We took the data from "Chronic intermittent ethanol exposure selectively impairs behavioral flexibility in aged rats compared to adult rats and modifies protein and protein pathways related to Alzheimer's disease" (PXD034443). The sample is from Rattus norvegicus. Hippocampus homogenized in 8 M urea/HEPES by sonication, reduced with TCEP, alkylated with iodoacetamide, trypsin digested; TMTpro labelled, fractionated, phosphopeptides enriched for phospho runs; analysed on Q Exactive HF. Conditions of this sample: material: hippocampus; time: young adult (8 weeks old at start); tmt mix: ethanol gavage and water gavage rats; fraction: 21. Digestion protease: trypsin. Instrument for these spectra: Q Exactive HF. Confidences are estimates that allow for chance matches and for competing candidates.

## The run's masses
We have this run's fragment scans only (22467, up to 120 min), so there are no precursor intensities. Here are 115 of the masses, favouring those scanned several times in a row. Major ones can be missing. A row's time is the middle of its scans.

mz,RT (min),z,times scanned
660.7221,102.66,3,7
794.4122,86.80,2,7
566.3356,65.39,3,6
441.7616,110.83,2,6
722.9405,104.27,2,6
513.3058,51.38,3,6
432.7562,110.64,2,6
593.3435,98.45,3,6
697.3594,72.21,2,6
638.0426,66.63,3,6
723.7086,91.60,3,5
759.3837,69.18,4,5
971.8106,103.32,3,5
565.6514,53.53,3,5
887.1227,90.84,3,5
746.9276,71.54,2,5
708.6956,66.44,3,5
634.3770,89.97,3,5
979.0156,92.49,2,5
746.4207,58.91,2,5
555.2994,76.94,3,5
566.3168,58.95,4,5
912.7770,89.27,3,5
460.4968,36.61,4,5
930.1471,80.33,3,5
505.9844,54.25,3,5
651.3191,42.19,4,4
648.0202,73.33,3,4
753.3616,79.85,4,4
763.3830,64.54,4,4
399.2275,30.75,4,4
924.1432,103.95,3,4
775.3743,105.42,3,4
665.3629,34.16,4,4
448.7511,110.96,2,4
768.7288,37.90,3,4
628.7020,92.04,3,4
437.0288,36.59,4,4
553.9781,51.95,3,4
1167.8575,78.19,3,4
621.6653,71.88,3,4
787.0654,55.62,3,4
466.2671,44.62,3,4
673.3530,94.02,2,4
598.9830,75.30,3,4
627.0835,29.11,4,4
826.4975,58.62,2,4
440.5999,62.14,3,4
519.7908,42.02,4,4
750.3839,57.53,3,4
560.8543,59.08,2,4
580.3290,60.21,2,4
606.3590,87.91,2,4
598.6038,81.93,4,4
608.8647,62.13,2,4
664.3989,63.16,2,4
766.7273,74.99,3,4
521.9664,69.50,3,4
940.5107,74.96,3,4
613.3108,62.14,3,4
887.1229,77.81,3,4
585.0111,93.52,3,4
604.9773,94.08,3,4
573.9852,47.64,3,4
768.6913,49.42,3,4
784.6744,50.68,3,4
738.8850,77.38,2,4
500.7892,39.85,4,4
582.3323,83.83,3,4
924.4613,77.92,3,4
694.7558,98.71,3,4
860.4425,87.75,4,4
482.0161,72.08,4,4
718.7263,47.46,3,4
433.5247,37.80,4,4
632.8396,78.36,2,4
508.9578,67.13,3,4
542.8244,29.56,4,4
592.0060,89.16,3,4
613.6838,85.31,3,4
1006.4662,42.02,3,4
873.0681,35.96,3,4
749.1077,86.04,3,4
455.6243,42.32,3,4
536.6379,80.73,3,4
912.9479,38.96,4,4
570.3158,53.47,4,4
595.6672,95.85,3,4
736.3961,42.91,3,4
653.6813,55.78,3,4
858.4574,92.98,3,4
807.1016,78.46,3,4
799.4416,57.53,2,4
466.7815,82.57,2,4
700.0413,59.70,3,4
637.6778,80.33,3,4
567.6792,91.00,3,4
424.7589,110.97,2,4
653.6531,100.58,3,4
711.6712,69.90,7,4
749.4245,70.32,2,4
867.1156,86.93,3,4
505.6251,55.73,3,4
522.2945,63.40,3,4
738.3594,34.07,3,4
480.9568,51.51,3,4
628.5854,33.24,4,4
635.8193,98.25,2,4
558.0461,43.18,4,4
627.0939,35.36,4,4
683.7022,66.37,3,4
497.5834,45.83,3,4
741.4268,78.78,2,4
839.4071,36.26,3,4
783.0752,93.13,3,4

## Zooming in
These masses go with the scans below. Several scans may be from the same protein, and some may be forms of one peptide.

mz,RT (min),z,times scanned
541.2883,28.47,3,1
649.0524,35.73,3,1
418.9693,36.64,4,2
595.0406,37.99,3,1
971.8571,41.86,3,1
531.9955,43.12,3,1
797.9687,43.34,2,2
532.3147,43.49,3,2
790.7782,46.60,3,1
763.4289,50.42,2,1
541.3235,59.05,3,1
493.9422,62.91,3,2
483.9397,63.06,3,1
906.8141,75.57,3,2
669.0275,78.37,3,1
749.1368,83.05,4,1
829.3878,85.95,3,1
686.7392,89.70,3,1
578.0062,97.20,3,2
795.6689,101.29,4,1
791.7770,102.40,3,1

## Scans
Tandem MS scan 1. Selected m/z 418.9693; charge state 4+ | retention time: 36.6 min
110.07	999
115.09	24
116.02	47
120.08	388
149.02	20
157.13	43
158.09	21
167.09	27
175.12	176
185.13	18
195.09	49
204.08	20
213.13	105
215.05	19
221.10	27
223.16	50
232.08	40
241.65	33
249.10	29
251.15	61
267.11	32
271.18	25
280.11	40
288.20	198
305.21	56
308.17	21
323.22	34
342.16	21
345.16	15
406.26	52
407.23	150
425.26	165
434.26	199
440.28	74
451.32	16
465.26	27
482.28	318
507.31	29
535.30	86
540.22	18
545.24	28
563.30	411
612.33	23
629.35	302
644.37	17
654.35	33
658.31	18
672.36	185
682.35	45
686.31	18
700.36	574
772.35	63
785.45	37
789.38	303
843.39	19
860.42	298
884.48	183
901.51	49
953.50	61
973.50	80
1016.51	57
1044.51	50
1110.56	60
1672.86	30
Ion assignments: immonium H 110.07, b3 700.36, b2 563.30, immonium F 120.08, y4 482.28, y6 789.38, y5 629.35, y7 860.42, b1 434.26, y2 288.20, a3 672.36, b5 884.48, y1 175.12, y3 425.26, b4^2 407.23, y3^2 213.13, a2 535.30, y8 973.50, y6-17 772.35, HL internal 251.15, y9 1110.56, a6 1016.51, tag ion 305.21, a1 406.26, b6 1044.51, HL-28 internal 223.16, GH internal 195.09, b3-18 682.35, LA-28 internal 157.13, AC(cam) internal 232.08, y4^2 241.65, EH internal 267.11, precursor 1672.86, EH-18 internal 249.10, GH-28 internal 167.09, y4-17 465.26, y2-17 271.18, y5-17 612.33, FGH internal 342.16, GHL internal 308.17, y1-17 158.09, AC(cam)-28 internal 204.08, y7-17 843.39, LA internal 185.13, LAC(cam) internal 345.16
Rank 1: (tmtpro)-EEHLAC(cam)FGHLR
Confidence: 99%
Protein: Coiled-coil domain containing 97 (Ccdc97, D4A4L2)

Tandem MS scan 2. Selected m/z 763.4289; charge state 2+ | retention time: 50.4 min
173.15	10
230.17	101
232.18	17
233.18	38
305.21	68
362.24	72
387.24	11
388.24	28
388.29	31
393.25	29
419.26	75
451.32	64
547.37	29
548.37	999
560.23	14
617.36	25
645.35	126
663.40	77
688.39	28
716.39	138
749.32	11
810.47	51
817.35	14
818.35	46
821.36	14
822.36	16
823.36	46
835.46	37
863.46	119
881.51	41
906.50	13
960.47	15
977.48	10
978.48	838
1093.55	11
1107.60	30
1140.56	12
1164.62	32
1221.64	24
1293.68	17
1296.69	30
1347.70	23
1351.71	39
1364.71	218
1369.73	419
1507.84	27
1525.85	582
Ion assignments: y2 548.37, b7 978.48, precursor 1525.85, b5 716.39, b4 645.35, b6 863.46, y3 663.40, b2 419.26, b1 362.24, tag ion 305.21, y1 451.32, y4 810.47, y5 881.51, a6 835.46, y8 1164.62, y7 1107.60, a5 688.39, a4 617.36, b7-18 960.47, PEAFD internal 560.23
Rank 1: (tmtpro)-GGPEAFDPK(tmtpro)
Confidence: 99%
Protein: Exocyst complex component 5 (Exoc5, P97878)

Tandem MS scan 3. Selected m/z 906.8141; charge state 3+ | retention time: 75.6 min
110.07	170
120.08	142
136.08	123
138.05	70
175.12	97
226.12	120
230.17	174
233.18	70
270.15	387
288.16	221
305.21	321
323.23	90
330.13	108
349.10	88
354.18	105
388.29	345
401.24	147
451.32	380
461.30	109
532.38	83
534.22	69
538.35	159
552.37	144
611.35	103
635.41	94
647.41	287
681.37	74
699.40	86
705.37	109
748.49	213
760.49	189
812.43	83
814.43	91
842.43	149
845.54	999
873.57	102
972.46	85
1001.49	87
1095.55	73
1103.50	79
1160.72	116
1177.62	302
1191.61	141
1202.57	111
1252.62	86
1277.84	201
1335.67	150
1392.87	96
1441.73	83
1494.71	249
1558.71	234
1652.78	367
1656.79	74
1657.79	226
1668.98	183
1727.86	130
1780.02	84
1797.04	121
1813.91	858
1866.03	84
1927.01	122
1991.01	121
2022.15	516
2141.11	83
Ion assignments: y5 845.54, y12 2022.15, y1 451.32, tag ion 305.21, y4 748.49, y6 1277.84, y9 1668.98, y2 538.35, immonium F 120.08, immonium Y 136.08, y10 1797.04, b3 330.13, PQQ internal 354.18, y7 1392.87, y10-17 1780.02, b5 534.22
Rank 1: DDVFGYPQQFEDK(tmtpro)PPLSK(tmtpro)
Confidence: 99%
Protein: ubiquitinyl hydrolase 1 (Usp9x, A0A0G2K2C7)

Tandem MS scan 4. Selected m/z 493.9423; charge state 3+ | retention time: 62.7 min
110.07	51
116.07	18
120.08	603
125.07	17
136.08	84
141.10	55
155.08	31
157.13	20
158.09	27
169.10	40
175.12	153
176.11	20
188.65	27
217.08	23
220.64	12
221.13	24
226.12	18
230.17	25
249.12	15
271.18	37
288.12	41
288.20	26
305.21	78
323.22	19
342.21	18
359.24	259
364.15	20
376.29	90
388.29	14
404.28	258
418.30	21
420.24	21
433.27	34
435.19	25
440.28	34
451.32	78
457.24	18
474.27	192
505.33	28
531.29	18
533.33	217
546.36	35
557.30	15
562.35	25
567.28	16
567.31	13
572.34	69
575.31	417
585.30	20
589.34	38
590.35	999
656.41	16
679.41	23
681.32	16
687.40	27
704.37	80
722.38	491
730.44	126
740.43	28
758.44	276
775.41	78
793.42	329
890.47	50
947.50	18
Ion assignments: b3 590.35, immonium F 120.08, y6 722.38, y5 575.31, y7 793.42, b5 758.44, y3 359.24, b1 404.28, b2 533.33, y4 474.27, y1 175.12, a5 730.44, a1 376.29, y6-18 704.37, tag ion 305.21, y7-18 775.41, b3-18 572.34, PA-28 internal 141.10, y8 890.47, TDA internal 288.12, PA internal 169.10, y2-17 271.18, GP internal 155.08, a2 505.33, b5-18 740.43, b4 687.40, y1-17 158.09, y2 288.20, AFTD internal 435.19, a3 562.35, FT-28 internal 221.13, TD internal 217.08, FTD internal 364.15, y4-17 457.24, y9 947.50, GPA internal 226.12, y3-17 342.21, y5-18 557.30, FT internal 249.12
Rank 1: (tmtpro)-VEGPAFTDAIR
Confidence: 99%
Protein: Protein Niban 2 (Niban2, B4F7E8)

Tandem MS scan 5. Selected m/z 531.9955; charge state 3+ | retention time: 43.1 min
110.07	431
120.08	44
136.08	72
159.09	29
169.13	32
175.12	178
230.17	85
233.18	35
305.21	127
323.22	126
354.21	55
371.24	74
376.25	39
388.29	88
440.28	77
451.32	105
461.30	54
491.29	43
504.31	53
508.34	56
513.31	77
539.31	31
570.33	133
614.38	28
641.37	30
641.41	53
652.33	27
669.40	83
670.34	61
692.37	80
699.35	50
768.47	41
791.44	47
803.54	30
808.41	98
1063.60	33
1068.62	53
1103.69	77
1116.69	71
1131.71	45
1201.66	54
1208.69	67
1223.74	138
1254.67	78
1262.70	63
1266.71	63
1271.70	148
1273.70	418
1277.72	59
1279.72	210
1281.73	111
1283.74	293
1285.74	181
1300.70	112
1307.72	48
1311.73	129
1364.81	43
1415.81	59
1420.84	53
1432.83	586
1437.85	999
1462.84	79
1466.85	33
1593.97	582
Ion assignments: precursor 1593.97, y1 175.12, b5 1223.74, tag ion 305.21, b3 692.37, y7 1103.69, y3 371.24, y3-17 354.21, b4 791.44, b1 491.29, y4 803.54, immonium W 159.09
Rank 1: (tmtpro)-WSNVK(tmtpro)PVR
Confidence: 90%
Protein: Integrin subunit alpha 6 (Itga6, A0ABK0LL92)

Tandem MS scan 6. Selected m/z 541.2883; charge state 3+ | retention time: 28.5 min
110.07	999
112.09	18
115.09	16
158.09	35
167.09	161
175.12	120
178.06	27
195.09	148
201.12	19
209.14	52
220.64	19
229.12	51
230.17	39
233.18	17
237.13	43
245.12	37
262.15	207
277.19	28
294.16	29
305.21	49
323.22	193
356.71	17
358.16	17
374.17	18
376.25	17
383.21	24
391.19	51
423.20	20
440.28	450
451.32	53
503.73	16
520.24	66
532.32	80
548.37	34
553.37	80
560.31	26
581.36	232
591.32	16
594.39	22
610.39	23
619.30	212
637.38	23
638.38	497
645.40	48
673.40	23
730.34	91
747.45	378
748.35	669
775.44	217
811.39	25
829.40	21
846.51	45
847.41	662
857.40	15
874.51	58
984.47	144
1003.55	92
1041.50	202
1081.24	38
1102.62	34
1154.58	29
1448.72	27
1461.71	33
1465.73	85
Ion assignments: immonium H 110.07, y6 748.35, y7 847.41, b3 638.38, a1 440.28, a4 747.45, b2 581.36, b4 775.44, y5 619.30, y2 262.15, y9 1041.50, GH-28 internal 167.09, GH internal 195.09, y8 984.47, y1 175.12, b6 1003.55, y6-18 730.34, a2 553.37, y4 520.24, b5 874.51, HV-28 internal 209.14, VE internal 229.12, y3 391.19, tag ion 305.21, a5 846.51, HV internal 237.13, y2-17 245.12, y1-17 158.09, b7 1102.62, GHV internal 294.16, y10 1154.58, a3 610.39, y7-18 829.40, GHVE internal 423.20, VE-28 internal 201.12, immonium R-17 112.09, y3-17 374.17, EVE internal 358.16
Rank 1: (tmtpro)-YLGHVEVEESR
Confidence: 99%
Protein: Numb-like protein (Numbl, A1L1I3)

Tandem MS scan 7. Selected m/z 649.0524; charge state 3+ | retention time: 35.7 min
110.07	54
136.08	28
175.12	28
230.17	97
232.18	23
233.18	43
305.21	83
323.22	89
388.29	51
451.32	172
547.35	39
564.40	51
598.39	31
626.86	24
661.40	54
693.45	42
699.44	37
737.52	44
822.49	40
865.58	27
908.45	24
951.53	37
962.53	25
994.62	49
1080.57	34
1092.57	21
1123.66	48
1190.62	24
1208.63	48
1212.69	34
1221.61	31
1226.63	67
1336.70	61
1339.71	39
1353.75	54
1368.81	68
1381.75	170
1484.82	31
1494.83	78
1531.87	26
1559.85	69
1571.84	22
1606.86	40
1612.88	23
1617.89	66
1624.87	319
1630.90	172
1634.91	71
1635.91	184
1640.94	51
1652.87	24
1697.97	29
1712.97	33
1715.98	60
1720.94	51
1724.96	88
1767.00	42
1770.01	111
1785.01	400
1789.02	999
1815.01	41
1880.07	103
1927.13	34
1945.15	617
Ion assignments: precursor 1945.15, y1 451.32, b6 1381.75, tag ion 305.21, b7 1494.83, a6 1353.75, y2 564.40, b3 994.62, b4 1123.66, y7 1208.63, b1 737.52, y3 693.45, y4 822.49, y5 951.53, y6 1080.57, b2 865.58, y7-18 1190.62, b5^2 626.86
Rank 1: (tmtpro)-K(tmtpro)QEEEEIK(tmtpro)
Confidence: 90%
Runners-up: (tmtpro)-K(tmtpro)QEEEELK(tmtpro) (prob. 5%)
Protein: IQ motif and Sec7 domain ArfGEF 2 (Iqsec2, A0A8I6GKX8)

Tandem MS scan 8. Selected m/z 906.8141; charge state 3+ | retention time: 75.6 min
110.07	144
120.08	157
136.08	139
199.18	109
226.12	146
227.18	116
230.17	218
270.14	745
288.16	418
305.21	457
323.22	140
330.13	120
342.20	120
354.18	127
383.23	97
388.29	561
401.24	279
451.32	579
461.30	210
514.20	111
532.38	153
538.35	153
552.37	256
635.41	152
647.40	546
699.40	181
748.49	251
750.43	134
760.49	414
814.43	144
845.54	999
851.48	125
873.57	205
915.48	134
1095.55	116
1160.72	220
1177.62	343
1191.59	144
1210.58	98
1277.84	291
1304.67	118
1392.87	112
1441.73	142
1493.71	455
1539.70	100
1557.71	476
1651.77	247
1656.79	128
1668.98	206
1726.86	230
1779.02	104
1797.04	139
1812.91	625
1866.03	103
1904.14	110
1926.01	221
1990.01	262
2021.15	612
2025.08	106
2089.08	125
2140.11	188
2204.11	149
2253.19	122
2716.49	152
Same precursor as scan 3 and at about the same time. Recurring here: that scan's y1, y2, y4, y5, y6, y7, y9 and y10.
Ion assignments: y5 845.54, y1 451.32, tag ion 305.21, y6 1277.84, y4 748.49, y9 1668.98, immonium F 120.08, y2 538.35, immonium Y 136.08, y10 1797.04, PQQ internal 354.18, b3 330.13, y7 1392.87, y10-18 1779.02
Rank 1: DDVFGYPQQFEDK(tmtpro)PPLSK(tmtpro)
Confidence: 99%
Protein: ubiquitinyl hydrolase 1 (Usp9x, A0A0G2K2C7)

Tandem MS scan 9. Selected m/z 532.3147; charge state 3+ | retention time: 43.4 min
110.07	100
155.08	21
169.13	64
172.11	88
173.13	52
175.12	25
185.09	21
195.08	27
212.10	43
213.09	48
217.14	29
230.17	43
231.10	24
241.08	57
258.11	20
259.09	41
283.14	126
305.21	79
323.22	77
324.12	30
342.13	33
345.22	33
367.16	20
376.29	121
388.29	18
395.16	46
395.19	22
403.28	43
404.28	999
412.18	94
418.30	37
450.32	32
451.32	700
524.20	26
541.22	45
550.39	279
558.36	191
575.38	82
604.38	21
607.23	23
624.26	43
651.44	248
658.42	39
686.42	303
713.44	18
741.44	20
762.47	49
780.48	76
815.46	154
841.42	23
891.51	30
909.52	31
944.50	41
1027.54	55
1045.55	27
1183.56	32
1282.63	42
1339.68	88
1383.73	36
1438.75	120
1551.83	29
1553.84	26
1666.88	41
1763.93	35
Ion assignments: b1 404.28, y1 451.32, b4 686.42, y2 550.39, y3 651.44, b3 558.36, b5 815.46, PGQ internal 283.14, a1 376.29, PGQE internal 412.18, tag ion 305.21, y4 780.48, EE-18 internal 241.08, b7-18 1027.54, y4-18 762.47, ET-18 internal 213.09, PGQEE internal 541.22, EE internal 259.09, b6 944.50, a4 658.42, y5 909.52, y5-18 891.51, b7 1045.55, ET internal 231.10, PG internal 155.08, QE internal 258.11
Rank 1: (tmtpro)-VPGQEETVK(tmtpro)
Confidence: 99%
Protein: ubiquitinyl hydrolase 1 (Usp9x, A0A0G2K2C7)

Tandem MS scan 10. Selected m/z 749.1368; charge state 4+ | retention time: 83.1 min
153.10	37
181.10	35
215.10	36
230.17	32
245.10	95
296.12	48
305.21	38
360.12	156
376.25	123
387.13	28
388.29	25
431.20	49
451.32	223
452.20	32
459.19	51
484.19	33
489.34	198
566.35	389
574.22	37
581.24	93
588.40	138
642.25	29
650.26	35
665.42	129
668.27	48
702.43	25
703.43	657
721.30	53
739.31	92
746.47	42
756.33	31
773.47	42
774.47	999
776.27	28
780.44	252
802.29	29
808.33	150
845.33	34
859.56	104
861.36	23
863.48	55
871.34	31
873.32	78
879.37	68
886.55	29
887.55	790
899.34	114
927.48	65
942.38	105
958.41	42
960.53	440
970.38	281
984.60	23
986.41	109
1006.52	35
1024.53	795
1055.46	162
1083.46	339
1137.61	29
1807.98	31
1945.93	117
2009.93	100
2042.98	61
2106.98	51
Ion assignments: b5 774.47, y6 1024.53, b6 887.55, b4 703.43, y6-64 960.53, y2 566.35, y4 780.44, y1 451.32, b2 489.34, PM(ox)D internal 360.12, b3 588.40, y3 665.42, b1 376.25, y15-64 1945.93, a6 859.56, y15 2009.93, PM(ox) internal 245.10, PPPC(cam)E internal 581.24, y5 927.48, y16-64 2042.98, y5-64 863.48, PM(ox)DV internal 459.19, y16 2106.98, PPPC(cam)ES internal 668.27, a5 746.47, tag ion 305.21, PM(ox)DVD internal 574.22, VD internal 215.10, y6-18 1006.52, PPC(cam)E internal 484.19, PPPC(cam) internal 452.20, PPC(cam)ESA internal 642.25, y7 1137.61, PC(cam)E internal 387.13, b7 984.60
Rank 1: (tmtpro)-AIVDALPPPC(cam)ESAC(cam)ALPM(ox)DVDK(tmtpro)
Confidence: 99%
Protein: inorganic diphosphatase (Ppa1, Q499R7)

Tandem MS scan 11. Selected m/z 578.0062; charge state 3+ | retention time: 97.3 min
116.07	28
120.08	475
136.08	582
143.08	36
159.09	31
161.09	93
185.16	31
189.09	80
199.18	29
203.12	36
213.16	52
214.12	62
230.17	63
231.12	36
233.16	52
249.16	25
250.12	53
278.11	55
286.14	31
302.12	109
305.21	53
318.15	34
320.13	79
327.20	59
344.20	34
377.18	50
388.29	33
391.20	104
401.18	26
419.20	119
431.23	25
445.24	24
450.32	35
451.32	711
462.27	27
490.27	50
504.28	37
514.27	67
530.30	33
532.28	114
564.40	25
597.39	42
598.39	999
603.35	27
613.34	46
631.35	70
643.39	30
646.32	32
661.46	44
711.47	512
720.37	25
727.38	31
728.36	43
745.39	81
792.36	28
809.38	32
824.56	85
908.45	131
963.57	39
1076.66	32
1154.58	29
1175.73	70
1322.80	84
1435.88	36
Ion assignments: y2 598.39, y1 451.32, immonium Y 136.08, y3 711.47, immonium F 120.08, b8 908.45, b4 419.20, b5 532.28, b3-18 302.12, a4 391.20, a2 161.09, y4 824.56, b7 745.39, b2 189.09, b3 320.13, b6 631.35, b5-18 514.27, VN internal 214.12, LVN internal 327.20, NY internal 278.11, NY-28 internal 250.12, tag ion 305.21, VL internal 213.16, LVNY internal 490.27, VNY internal 377.18, b6-18 613.34, b7-17 728.36, a5 504.28, MV-28 internal 203.12, MV internal 231.12, SMV internal 318.15, MVL internal 344.20, b7-18 727.38, VL-28 internal 185.16, a6 603.35, b4-18 401.18, SMVL internal 431.23
Rank 1: TSMVLVNYLLFK(tmtpro)
Confidence: 99%
Protein: Serine protease inhibitor A3K (Serpina3k, P05545) (or a close relative)

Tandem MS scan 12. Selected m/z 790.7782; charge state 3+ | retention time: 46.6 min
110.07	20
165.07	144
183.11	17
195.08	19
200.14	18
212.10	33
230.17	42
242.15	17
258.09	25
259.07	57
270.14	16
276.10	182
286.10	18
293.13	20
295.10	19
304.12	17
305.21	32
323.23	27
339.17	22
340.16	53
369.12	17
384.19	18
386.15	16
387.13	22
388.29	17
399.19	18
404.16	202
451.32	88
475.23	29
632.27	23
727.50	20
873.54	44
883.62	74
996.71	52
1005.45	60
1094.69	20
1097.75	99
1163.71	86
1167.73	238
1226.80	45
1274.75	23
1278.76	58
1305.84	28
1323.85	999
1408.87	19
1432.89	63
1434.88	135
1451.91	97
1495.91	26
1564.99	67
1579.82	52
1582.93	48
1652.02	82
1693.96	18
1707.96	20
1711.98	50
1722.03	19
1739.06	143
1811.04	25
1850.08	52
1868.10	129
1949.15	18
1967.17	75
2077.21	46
Ion assignments: y6 1323.85, b3 404.16, b2 276.10, y10 1739.06, y7-17 1434.88, y11 1868.10, y4 1097.75, y7 1451.91, y1 451.32, y9 1652.02, y12 1967.17, y2 883.62, y8 1564.99, b2-17 259.07, b3-64 340.16, y3 996.71, y11-18 1850.08, y13-18 2077.21, y5 1226.80, PETLK(tmtpro) internal 873.54, b2-64 212.10, tag ion 305.21, y6-18 1305.84, b2-18 258.09, b5 632.27, b3-17 387.13, y10-17 1722.03, y12-18 1949.15, LQ internal 242.15, b3-18 386.15
Rank 1: M(ox)QQVESSLQPETLK(tmtpro)K(tmtpro)
Confidence: 99%
Protein: Serine protease inhibitor A3K (Serpina3k, P05545) (or a close relative)

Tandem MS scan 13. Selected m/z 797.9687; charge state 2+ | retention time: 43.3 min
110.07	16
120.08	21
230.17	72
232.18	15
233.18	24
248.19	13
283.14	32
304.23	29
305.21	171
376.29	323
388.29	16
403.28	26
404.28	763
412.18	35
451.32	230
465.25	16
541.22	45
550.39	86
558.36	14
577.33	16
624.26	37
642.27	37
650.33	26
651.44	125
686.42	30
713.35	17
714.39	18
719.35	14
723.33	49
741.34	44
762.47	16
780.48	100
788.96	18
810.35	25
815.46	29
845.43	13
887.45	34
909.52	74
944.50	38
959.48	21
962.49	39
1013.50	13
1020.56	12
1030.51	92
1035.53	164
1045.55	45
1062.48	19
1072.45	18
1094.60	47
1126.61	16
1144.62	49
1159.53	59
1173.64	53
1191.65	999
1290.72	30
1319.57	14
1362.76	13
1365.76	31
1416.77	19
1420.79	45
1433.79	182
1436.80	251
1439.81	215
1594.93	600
Same neutral mass as scan 9, at another charge and at about the same time. The peaks in common include scan 9's b5, b6, b7, y1, y2, y3, y4 and y5.
Ion assignments: y8 1191.65, b1 404.28, precursor 1594.93, a1 376.29, y1 451.32, tag ion 305.21, y3 651.44, y4 780.48, y2 550.39, y5 909.52, y8-18 1173.64, b8 1144.62, y7 1094.60, b7 1045.55, PGQEE internal 541.22, b6 944.50, PGQEET internal 642.27, PGQE internal 412.18, PGQ internal 283.14, b4 686.42, b5 815.46, precursor-18^2 788.96, y4-18 762.47, b8-18 1126.61, b3 558.36, y6-17 1020.56
Rank 1: (tmtpro)-VPGQEETVK(tmtpro)
Confidence: 99%
Protein: ubiquitinyl hydrolase 1 (Usp9x, A0A0G2K2C7)
Probably co-isolated: (tmtpro)-C(cam)ANC(cam)FDC(cam)PGC(cam)MHTLSTR/3 at m/z 797.67, with y5 577.33, b3 650.33, y6 714.39, b4 810.35, y7 845.43, y9 1062.48, b6 1072.45, y10 1159.53, y11 1319.57

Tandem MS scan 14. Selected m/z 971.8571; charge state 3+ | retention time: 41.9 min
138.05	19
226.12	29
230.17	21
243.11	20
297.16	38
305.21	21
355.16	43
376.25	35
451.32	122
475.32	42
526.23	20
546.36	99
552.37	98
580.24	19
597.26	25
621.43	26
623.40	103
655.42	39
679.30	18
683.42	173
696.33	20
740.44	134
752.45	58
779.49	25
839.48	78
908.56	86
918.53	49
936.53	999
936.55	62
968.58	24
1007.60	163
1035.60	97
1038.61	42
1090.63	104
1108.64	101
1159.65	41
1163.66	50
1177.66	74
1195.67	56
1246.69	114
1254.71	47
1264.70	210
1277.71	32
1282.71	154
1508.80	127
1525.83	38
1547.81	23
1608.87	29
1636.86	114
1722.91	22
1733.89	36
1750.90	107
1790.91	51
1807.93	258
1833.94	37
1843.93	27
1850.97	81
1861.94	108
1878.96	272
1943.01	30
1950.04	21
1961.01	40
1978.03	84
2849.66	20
Ion assignments: y6 936.53, b17 1878.96, b16 1807.93, b11-18 1264.70, b4 683.42, b8 1007.60, b11 1282.71, b5 740.44, b13 1508.80, y1 451.32, b14 1636.86, b17-17 1861.94, b15 1750.90, b9-18 1090.63, y3 623.40, b9 1108.64, b3 546.36, y2 552.37, y7 1035.60, a7 908.56, b18 1978.03, a17 1850.97, y5 839.48, b10-18 1177.66, b7 936.55, y4 752.45, b10 1195.67, b16-17 1790.91, y9 1163.66, y6-18 918.53, a11 1254.71, PEQ internal 355.16, b2 475.32, b18-17 1961.01, a4 655.42, b15-17 1733.89, b1 376.25, y10 1277.71, a14 1608.87, PEQNGA internal 597.26, a15 1722.91, tag ion 305.21, a18 1950.04, PEQNG internal 526.23, QN internal 243.11
Rank 1: (tmtpro)-AVAHGPVATSSPEQNGAVPSEATK(tmtpro)
Confidence: 99%
Protein: Sodium- and chloride-dependent glycine transporter 1 (Slc6a9, P28572)

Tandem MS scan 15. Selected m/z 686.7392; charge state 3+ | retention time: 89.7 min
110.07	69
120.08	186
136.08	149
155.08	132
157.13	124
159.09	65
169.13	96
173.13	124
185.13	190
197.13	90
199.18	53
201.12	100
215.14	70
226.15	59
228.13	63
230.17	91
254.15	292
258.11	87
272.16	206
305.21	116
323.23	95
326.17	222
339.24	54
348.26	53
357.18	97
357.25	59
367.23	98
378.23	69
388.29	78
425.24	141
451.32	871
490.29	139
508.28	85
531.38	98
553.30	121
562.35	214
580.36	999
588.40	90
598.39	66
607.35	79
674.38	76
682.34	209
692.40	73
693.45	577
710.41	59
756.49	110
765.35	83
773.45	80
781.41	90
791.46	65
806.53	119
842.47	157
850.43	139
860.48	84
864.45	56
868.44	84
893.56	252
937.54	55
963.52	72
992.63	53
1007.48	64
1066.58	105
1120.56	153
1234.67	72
Ion assignments: y2 580.36, y1 451.32, y3 693.45, b3-18 254.15, y5 893.56, PVE internal 326.17, y2-18 562.35, PVEVQE internal 682.34, b3 272.16, b2 185.13, PVEV internal 425.24, SL-28 internal 173.13, a2 157.13, PVEVQ internal 553.30, y4 806.53, tag ion 305.21, b10 1066.58, SL internal 201.12, b4-18 367.23, EVQ internal 357.18, PV-28 internal 169.13, PV internal 197.13, QE internal 258.11, b7-18 692.40, b12-18 1234.67, b8-18 791.46, VQ internal 228.13, b7 710.41, b9 937.54, y6 992.63
Rank 1: IASLPVEVQEVSLLEK(tmtpro)
Confidence: 99%
Protein: Regulation of nuclear pre-mRNA domain-containing protein 1A (RGD1307374_predicted, A6J2K6)

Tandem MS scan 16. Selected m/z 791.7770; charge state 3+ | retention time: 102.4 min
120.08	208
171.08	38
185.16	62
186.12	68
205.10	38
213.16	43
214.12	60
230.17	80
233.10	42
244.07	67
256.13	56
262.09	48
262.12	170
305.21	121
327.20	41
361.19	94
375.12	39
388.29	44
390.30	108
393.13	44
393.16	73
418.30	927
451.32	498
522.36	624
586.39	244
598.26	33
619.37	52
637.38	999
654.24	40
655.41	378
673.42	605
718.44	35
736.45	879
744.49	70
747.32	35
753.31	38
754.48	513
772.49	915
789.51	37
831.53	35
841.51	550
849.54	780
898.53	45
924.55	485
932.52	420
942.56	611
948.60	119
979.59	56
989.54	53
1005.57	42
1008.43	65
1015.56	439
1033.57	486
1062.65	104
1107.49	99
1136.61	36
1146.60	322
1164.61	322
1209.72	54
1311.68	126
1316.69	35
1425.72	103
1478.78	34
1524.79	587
Ion assignments: y3 637.38, b1 418.30, b5 772.49, y4 736.45, y5 849.54, y2 522.36, b4 673.42, b11 1524.79, b5-18 754.48, y1 451.32, b7 1033.57, b7-18 1015.56, b6 932.52, b4-18 655.41, b8-18 1146.60, b8 1164.61, b3 586.39, immonium F 120.08, FN internal 262.12, b9 1311.68, tag ion 305.21, y6 948.60, a1 390.30, y7 1062.65, b10 1425.72, FNV internal 361.19, MFN internal 393.16, a5 744.49, NV-28 internal 186.12, C(cam)T-18 internal 244.07, VL-28 internal 185.16, NV internal 214.12, PAS internal 256.13, y8 1209.72, y3-18 619.37, C(cam)T internal 262.09, C(cam)TM internal 393.13, VL internal 213.16, TM internal 233.10, a7 1005.57, NVL internal 327.20, C(cam)TM-18 internal 375.12, TM-28 internal 205.10, a8 1136.61, y4-18 718.44, y5-18 831.53
Rank 1: (tmtpro)-IPASVC(cam)TMFNVLVDAK(tmtpro)
Confidence: 99%
Protein: Calcium dependent secretion activator 2 (Cadps2, A0A8I6GDI0)

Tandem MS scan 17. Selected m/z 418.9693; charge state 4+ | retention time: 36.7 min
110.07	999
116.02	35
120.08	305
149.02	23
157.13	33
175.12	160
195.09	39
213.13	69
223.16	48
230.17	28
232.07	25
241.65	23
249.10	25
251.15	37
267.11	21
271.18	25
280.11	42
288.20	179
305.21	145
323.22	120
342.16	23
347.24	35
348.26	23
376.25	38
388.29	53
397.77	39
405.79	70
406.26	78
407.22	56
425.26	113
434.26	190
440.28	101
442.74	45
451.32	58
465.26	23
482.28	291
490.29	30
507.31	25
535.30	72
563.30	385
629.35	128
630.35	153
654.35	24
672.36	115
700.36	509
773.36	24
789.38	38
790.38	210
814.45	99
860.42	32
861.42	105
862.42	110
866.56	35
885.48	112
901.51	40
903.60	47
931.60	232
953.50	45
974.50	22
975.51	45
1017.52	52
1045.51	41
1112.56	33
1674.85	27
The same precursor as scan 1 and at about the same time. The peaks in common include scan 1's y2, y3, y3^2, y4, y4^2, y5, y6 and y7.
Ion assignments: immonium H 110.07, b3 700.36, b2 563.30, immonium F 120.08, y4 482.28, b1 434.26, y2 288.20, y1 175.12, tag ion 305.21, y5 629.35, a3 672.36, y3 425.26, a1 406.26, a2 535.30, y3^2 213.13, b4^2 407.22, HL-28 internal 223.16, b5^2 442.74, GH internal 195.09, y6 789.38, HL internal 251.15, y7 860.42, AC(cam) internal 232.07, y2-17 271.18, EH-18 internal 249.10, y4-17 465.26, y4^2 241.65, FGH internal 342.16, EH internal 267.11
Rank 1: (tmtpro)-EEHLAC(cam)FGHLR
Confidence: 99%
Protein: Coiled-coil domain containing 97 (Ccdc97, D4A4L2)

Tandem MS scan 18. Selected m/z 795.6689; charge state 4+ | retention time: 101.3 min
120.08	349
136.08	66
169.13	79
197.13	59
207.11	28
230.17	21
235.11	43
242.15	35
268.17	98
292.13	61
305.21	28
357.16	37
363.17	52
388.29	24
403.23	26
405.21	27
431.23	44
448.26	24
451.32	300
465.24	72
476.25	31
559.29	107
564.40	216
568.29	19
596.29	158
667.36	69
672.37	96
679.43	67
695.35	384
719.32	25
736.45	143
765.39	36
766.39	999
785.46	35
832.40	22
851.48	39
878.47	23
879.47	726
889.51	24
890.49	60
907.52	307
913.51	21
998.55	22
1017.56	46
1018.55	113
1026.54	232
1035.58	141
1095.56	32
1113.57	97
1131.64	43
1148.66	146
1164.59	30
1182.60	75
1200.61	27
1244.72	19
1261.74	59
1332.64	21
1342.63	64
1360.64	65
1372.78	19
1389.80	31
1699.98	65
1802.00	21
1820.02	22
Ion assignments: b4 766.39, b5 879.47, b3 695.35, immonium F 120.08, y6 907.52, y1 451.32, b6 1026.54, y2 564.40, b2 596.29, y8 1148.66, y4 736.45, y7 1035.58, y7-17 1018.55, PVAYQ internal 559.29, PVA internal 268.17, b7 1113.57, PVAYQI internal 672.37, PV-28 internal 169.13, b8-18 1182.60, b1 465.24, a3 667.36, y3 679.43, immonium Y 136.08, b9 1360.64, b9-18 1342.63, YQ internal 292.13, y6-17 890.49, PV internal 197.13, y9 1261.74, AYQ internal 363.17, y7-18 1017.56, PVAY internal 431.23, FS internal 235.11, y8-17 1131.64, a5 851.48, C(cam)PV internal 357.16, QI internal 242.15, b7-18 1095.56, AYQI internal 476.25, y10 1389.80, tag ion 305.21, FS-28 internal 207.11, YQI internal 405.21, b8 1200.61, y6-18 889.51, y14 1820.02, a6 998.55, a9 1332.64, y14-18 1802.00, y9-17 1244.72, y10-17 1372.78, a2 568.29
Rank 1: (tmtpro)-C(cam)MVALFSSC(cam)PVAYQILQGNGDLK(tmtpro)
Confidence: 99%
Protein: ubiquitinyl hydrolase 1 (Usp9x, A0A0G2K2C7)

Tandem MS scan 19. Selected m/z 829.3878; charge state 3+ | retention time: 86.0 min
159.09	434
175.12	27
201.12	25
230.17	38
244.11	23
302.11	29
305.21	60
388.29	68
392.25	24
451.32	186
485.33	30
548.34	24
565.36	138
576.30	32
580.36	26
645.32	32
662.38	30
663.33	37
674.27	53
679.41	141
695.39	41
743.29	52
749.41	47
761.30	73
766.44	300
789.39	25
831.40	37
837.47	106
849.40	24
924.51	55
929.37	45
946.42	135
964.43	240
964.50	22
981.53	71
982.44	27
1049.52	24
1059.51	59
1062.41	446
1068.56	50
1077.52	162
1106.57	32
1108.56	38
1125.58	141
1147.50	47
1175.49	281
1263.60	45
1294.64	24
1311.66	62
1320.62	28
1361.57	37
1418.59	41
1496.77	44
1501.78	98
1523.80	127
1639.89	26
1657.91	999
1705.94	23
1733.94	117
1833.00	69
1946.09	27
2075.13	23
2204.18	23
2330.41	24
Ion assignments: b6 1062.41, immonium W 159.09, y4 766.44, b7 1175.49, b6-98 964.43, y1 451.32, b7-98 1077.52, y9 1125.58, y3 679.41, y2 565.36, y5 837.47, b4 761.30, y7 981.53, y10 1311.66, tag ion 305.21, y6 924.51, b3 674.27, b4-18 743.29, y8 1068.56, y4-17 749.41, a7 1147.50, b8-98 1263.60, b5-18 929.37, b9 1418.59, y9-17 1108.56, b4-98 663.33, b8 1361.57, b3-98 576.30, y3-17 662.38, WD internal 302.11, b9-98 1320.62, b1 392.25, y2-17 548.34, b5-98 849.40, y10-17 1294.64, WG internal 244.11, y7-17 964.50
Rank 1: (tmtpro)-SS(ph)DSWDIWGSGSASNNK(tmtpro)
Confidence: 95%
Protein: ADP-ribosylation factor GTPase-activating protein 1 (Arfgap1, Q62848)

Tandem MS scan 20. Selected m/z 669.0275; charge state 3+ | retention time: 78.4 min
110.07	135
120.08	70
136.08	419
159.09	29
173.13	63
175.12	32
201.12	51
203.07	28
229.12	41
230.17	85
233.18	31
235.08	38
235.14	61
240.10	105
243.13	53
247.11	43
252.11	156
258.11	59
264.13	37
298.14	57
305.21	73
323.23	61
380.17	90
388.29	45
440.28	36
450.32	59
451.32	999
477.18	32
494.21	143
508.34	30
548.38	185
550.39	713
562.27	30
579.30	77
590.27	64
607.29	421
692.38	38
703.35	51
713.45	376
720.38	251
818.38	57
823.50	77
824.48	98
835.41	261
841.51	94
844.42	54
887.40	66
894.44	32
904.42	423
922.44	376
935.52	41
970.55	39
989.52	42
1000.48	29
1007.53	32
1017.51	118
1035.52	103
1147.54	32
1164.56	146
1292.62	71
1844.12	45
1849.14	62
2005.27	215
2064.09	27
Ion assignments: y1 451.32, y2 550.39, b8-18 904.42, b5 607.29, immonium Y 136.08, y3 713.45, b8 922.44, b7 835.41, b6 720.38, b2 252.11, b10 1164.56, b4 494.21, immonium H 110.07, b9-18 1017.51, EQ-18 internal 240.10, b9 1035.52, y4-17 824.48, y4 841.51, b3 380.17, a5 579.30, y4-18 823.50, tag ion 305.21, b11 1292.62, b5-17 590.27, SL-28 internal 173.13, EQ internal 258.11, b7-17 818.38, LE internal 243.13, b6-17 703.35, SL internal 201.12, LD internal 229.12, y5 970.55, b2-17 235.08, a6 692.38, a8 894.44, b4-17 477.18, b10-17 1147.54, a9 1007.53, DS internal 203.07
Rank 1: NHQNLLDSLEQYVK(tmtpro)
Confidence: 99%
Protein: ubiquitinyl hydrolase 1 (Usp9x, A0A0G2K2C7)

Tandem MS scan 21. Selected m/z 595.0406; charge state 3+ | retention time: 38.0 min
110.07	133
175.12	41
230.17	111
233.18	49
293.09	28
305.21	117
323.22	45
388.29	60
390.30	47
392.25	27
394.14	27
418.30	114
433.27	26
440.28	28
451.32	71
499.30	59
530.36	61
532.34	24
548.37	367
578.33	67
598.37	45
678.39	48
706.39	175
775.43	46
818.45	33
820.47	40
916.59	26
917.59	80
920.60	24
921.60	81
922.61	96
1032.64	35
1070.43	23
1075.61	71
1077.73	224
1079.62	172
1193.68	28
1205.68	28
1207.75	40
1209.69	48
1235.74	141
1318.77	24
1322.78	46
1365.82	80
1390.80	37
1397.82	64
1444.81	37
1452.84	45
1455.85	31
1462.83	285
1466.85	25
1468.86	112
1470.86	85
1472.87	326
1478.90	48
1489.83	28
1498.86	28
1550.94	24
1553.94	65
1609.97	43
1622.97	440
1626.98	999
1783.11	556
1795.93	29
Ion assignments: precursor 1783.11, y2 548.37, y4 1077.73, b3 706.39, b5 1235.74, tag ion 305.21, b1 418.30, y6 1365.82, y1 451.32, b2 578.33, y2-18 530.36, a3 678.39, a1 390.30, a5 1207.75, C(cam)QPK(tmtpro) internal 818.45
Rank 1: (tmtpro)-LC(cam)QPK(tmtpro)PK(tmtpro)
Confidence: 98%
Protein: Large ribosomal subunit protein eL29 (Rpl29, P25886)

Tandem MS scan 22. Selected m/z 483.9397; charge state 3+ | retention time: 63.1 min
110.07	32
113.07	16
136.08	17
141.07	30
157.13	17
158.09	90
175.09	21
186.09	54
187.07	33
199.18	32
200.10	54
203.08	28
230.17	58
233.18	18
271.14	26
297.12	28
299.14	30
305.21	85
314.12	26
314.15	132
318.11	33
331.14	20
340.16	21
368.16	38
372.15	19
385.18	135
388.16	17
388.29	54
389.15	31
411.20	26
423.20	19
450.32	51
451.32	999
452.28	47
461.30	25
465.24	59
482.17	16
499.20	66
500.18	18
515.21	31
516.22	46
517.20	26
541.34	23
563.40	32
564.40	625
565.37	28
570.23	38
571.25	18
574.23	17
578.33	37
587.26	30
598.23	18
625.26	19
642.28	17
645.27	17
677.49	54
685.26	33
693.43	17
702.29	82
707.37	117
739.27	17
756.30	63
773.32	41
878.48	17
Ion assignments: y1 451.32, y2 564.40, b4 385.18, b3 314.15, a2 158.09, tag ion 305.21, b7 702.29, b5-17 499.20, b8-17 756.30, b2 186.09, y3 677.49, AQ internal 200.10, b5 516.22, b8 773.32, b6-17 570.23, b4-17 368.16, AD internal 187.07, b7-17 685.26, MAD internal 318.11, AMAD internal 389.15, b6 587.26, b3-17 297.12, AM internal 203.08, AQA internal 271.14, AM-28 internal 175.09, QAM internal 331.14
Rank 1: NAQAMADALLK(tmtpro)
Confidence: 99%
Protein: Serine hydroxymethyltransferase (Shmt2, A6HQW0)

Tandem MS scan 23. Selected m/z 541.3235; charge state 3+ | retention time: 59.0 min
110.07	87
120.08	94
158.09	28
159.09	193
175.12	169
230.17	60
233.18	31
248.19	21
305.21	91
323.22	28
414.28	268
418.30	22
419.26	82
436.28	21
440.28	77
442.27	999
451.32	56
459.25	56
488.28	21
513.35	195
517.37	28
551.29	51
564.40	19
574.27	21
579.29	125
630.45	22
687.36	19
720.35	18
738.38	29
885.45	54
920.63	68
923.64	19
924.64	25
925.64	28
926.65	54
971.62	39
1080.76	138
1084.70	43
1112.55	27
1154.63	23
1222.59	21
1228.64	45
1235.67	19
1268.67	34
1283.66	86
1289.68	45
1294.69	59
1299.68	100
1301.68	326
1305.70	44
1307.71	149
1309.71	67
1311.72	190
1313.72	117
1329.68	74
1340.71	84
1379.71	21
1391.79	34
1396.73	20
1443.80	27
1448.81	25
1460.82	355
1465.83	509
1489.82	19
Ion assignments: y1 175.12, immonium F 120.08, tag ion 305.21, y7 885.45, b4 1084.70, b3 971.62, y6 738.38, y1-17 158.09
Rank 1: (tmtpro)-K(tmtpro)FSLFSER
Confidence: 90%
Protein: Integrin subunit alpha 6 (Itga6, A0ABK0LL92)

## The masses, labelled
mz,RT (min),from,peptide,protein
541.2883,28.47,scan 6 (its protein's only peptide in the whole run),(tmtpro)-YLGHVEVEESR,Numbl (rests on one peptide)
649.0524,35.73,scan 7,(tmtpro)-K(tmtpro)QEEEEIK(tmtpro),Iqsec2
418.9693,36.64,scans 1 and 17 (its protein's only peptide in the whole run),(tmtpro)-EEHLAC(cam)FGHLR,Ccdc97 (rests on one peptide)
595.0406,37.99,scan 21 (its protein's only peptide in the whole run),(tmtpro)-LC(cam)QPK(tmtpro)PK(tmtpro),Rpl29 (rests on one peptide)
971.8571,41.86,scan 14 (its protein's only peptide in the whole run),(tmtpro)-AVAHGPVATSSPEQNGAVPSEATK(tmtpro),Slc6a9 (rests on one peptide)
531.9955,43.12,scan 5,(tmtpro)-WSNVK(tmtpro)PVR,Itga6
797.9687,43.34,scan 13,(tmtpro)-VPGQEETVK(tmtpro),Usp9x
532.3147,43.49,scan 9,(tmtpro)-VPGQEETVK(tmtpro),Usp9x
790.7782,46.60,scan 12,M(ox)QQVESSLQPETLK(tmtpro)K(tmtpro),Serpina3k (or a close relative)
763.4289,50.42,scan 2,(tmtpro)-GGPEAFDPK(tmtpro),Exoc5
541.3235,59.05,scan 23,(tmtpro)-K(tmtpro)FSLFSER,Itga6
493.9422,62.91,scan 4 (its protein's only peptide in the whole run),(tmtpro)-VEGPAFTDAIR,Niban2 (rests on one peptide)
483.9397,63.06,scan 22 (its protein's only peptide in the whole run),NAQAMADALLK(tmtpro),Shmt2 (rests on one peptide)
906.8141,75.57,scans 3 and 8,DDVFGYPQQFEDK(tmtpro)PPLSK(tmtpro),Usp9x
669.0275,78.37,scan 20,NHQNLLDSLEQYVK(tmtpro),Usp9x
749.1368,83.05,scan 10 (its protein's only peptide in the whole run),(tmtpro)-AIVDALPPPC(cam)ESAC(cam)ALPM(ox)DVDK(tmtpro),Ppa1 (rests on one peptide)
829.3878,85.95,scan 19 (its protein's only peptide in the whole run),(tmtpro)-SS(ph)DSWDIWGSGSASNNK(tmtpro),Arfgap1 (rests on one peptide)
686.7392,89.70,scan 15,IASLPVEVQEVSLLEK(tmtpro),Regulation of nuclear pre-mRNA domain-containing protein 1A (A6J2K6)
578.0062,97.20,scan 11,TSMVLVNYLLFK(tmtpro),Serpina3k (or a close relative)
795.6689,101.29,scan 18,(tmtpro)-C(cam)MVALFSSC(cam)PVAYQILQGNGDLK(tmtpro),Usp9x
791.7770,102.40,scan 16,(tmtpro)-IPASVC(cam)TMFNVLVDAK(tmtpro),Cadps2

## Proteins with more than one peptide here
- Scans 3, 8, 9, 13, 18 and 20: 4 peptides of ubiquitinyl hydrolase 1 (Usp9x, A0A0G2K2C7). These scans cover residues 321-329, 1620-1637, 1751-1764 and 2395-2417 of its 2559 residues.
- Scans 5 and 23: 2 peptides of Integrin subunit alpha 6 (Itga6, A0ABK0LL92). These scans cover residues 400-407 and 953-960 of its 1129 residues.
- Scans 11 and 12: 2 peptides of Serine protease inhibitor A3K (Serpina3k, P05545). These scans cover residues 199-210 and 280-294 of its 416 residues. Each could also come from a close relative.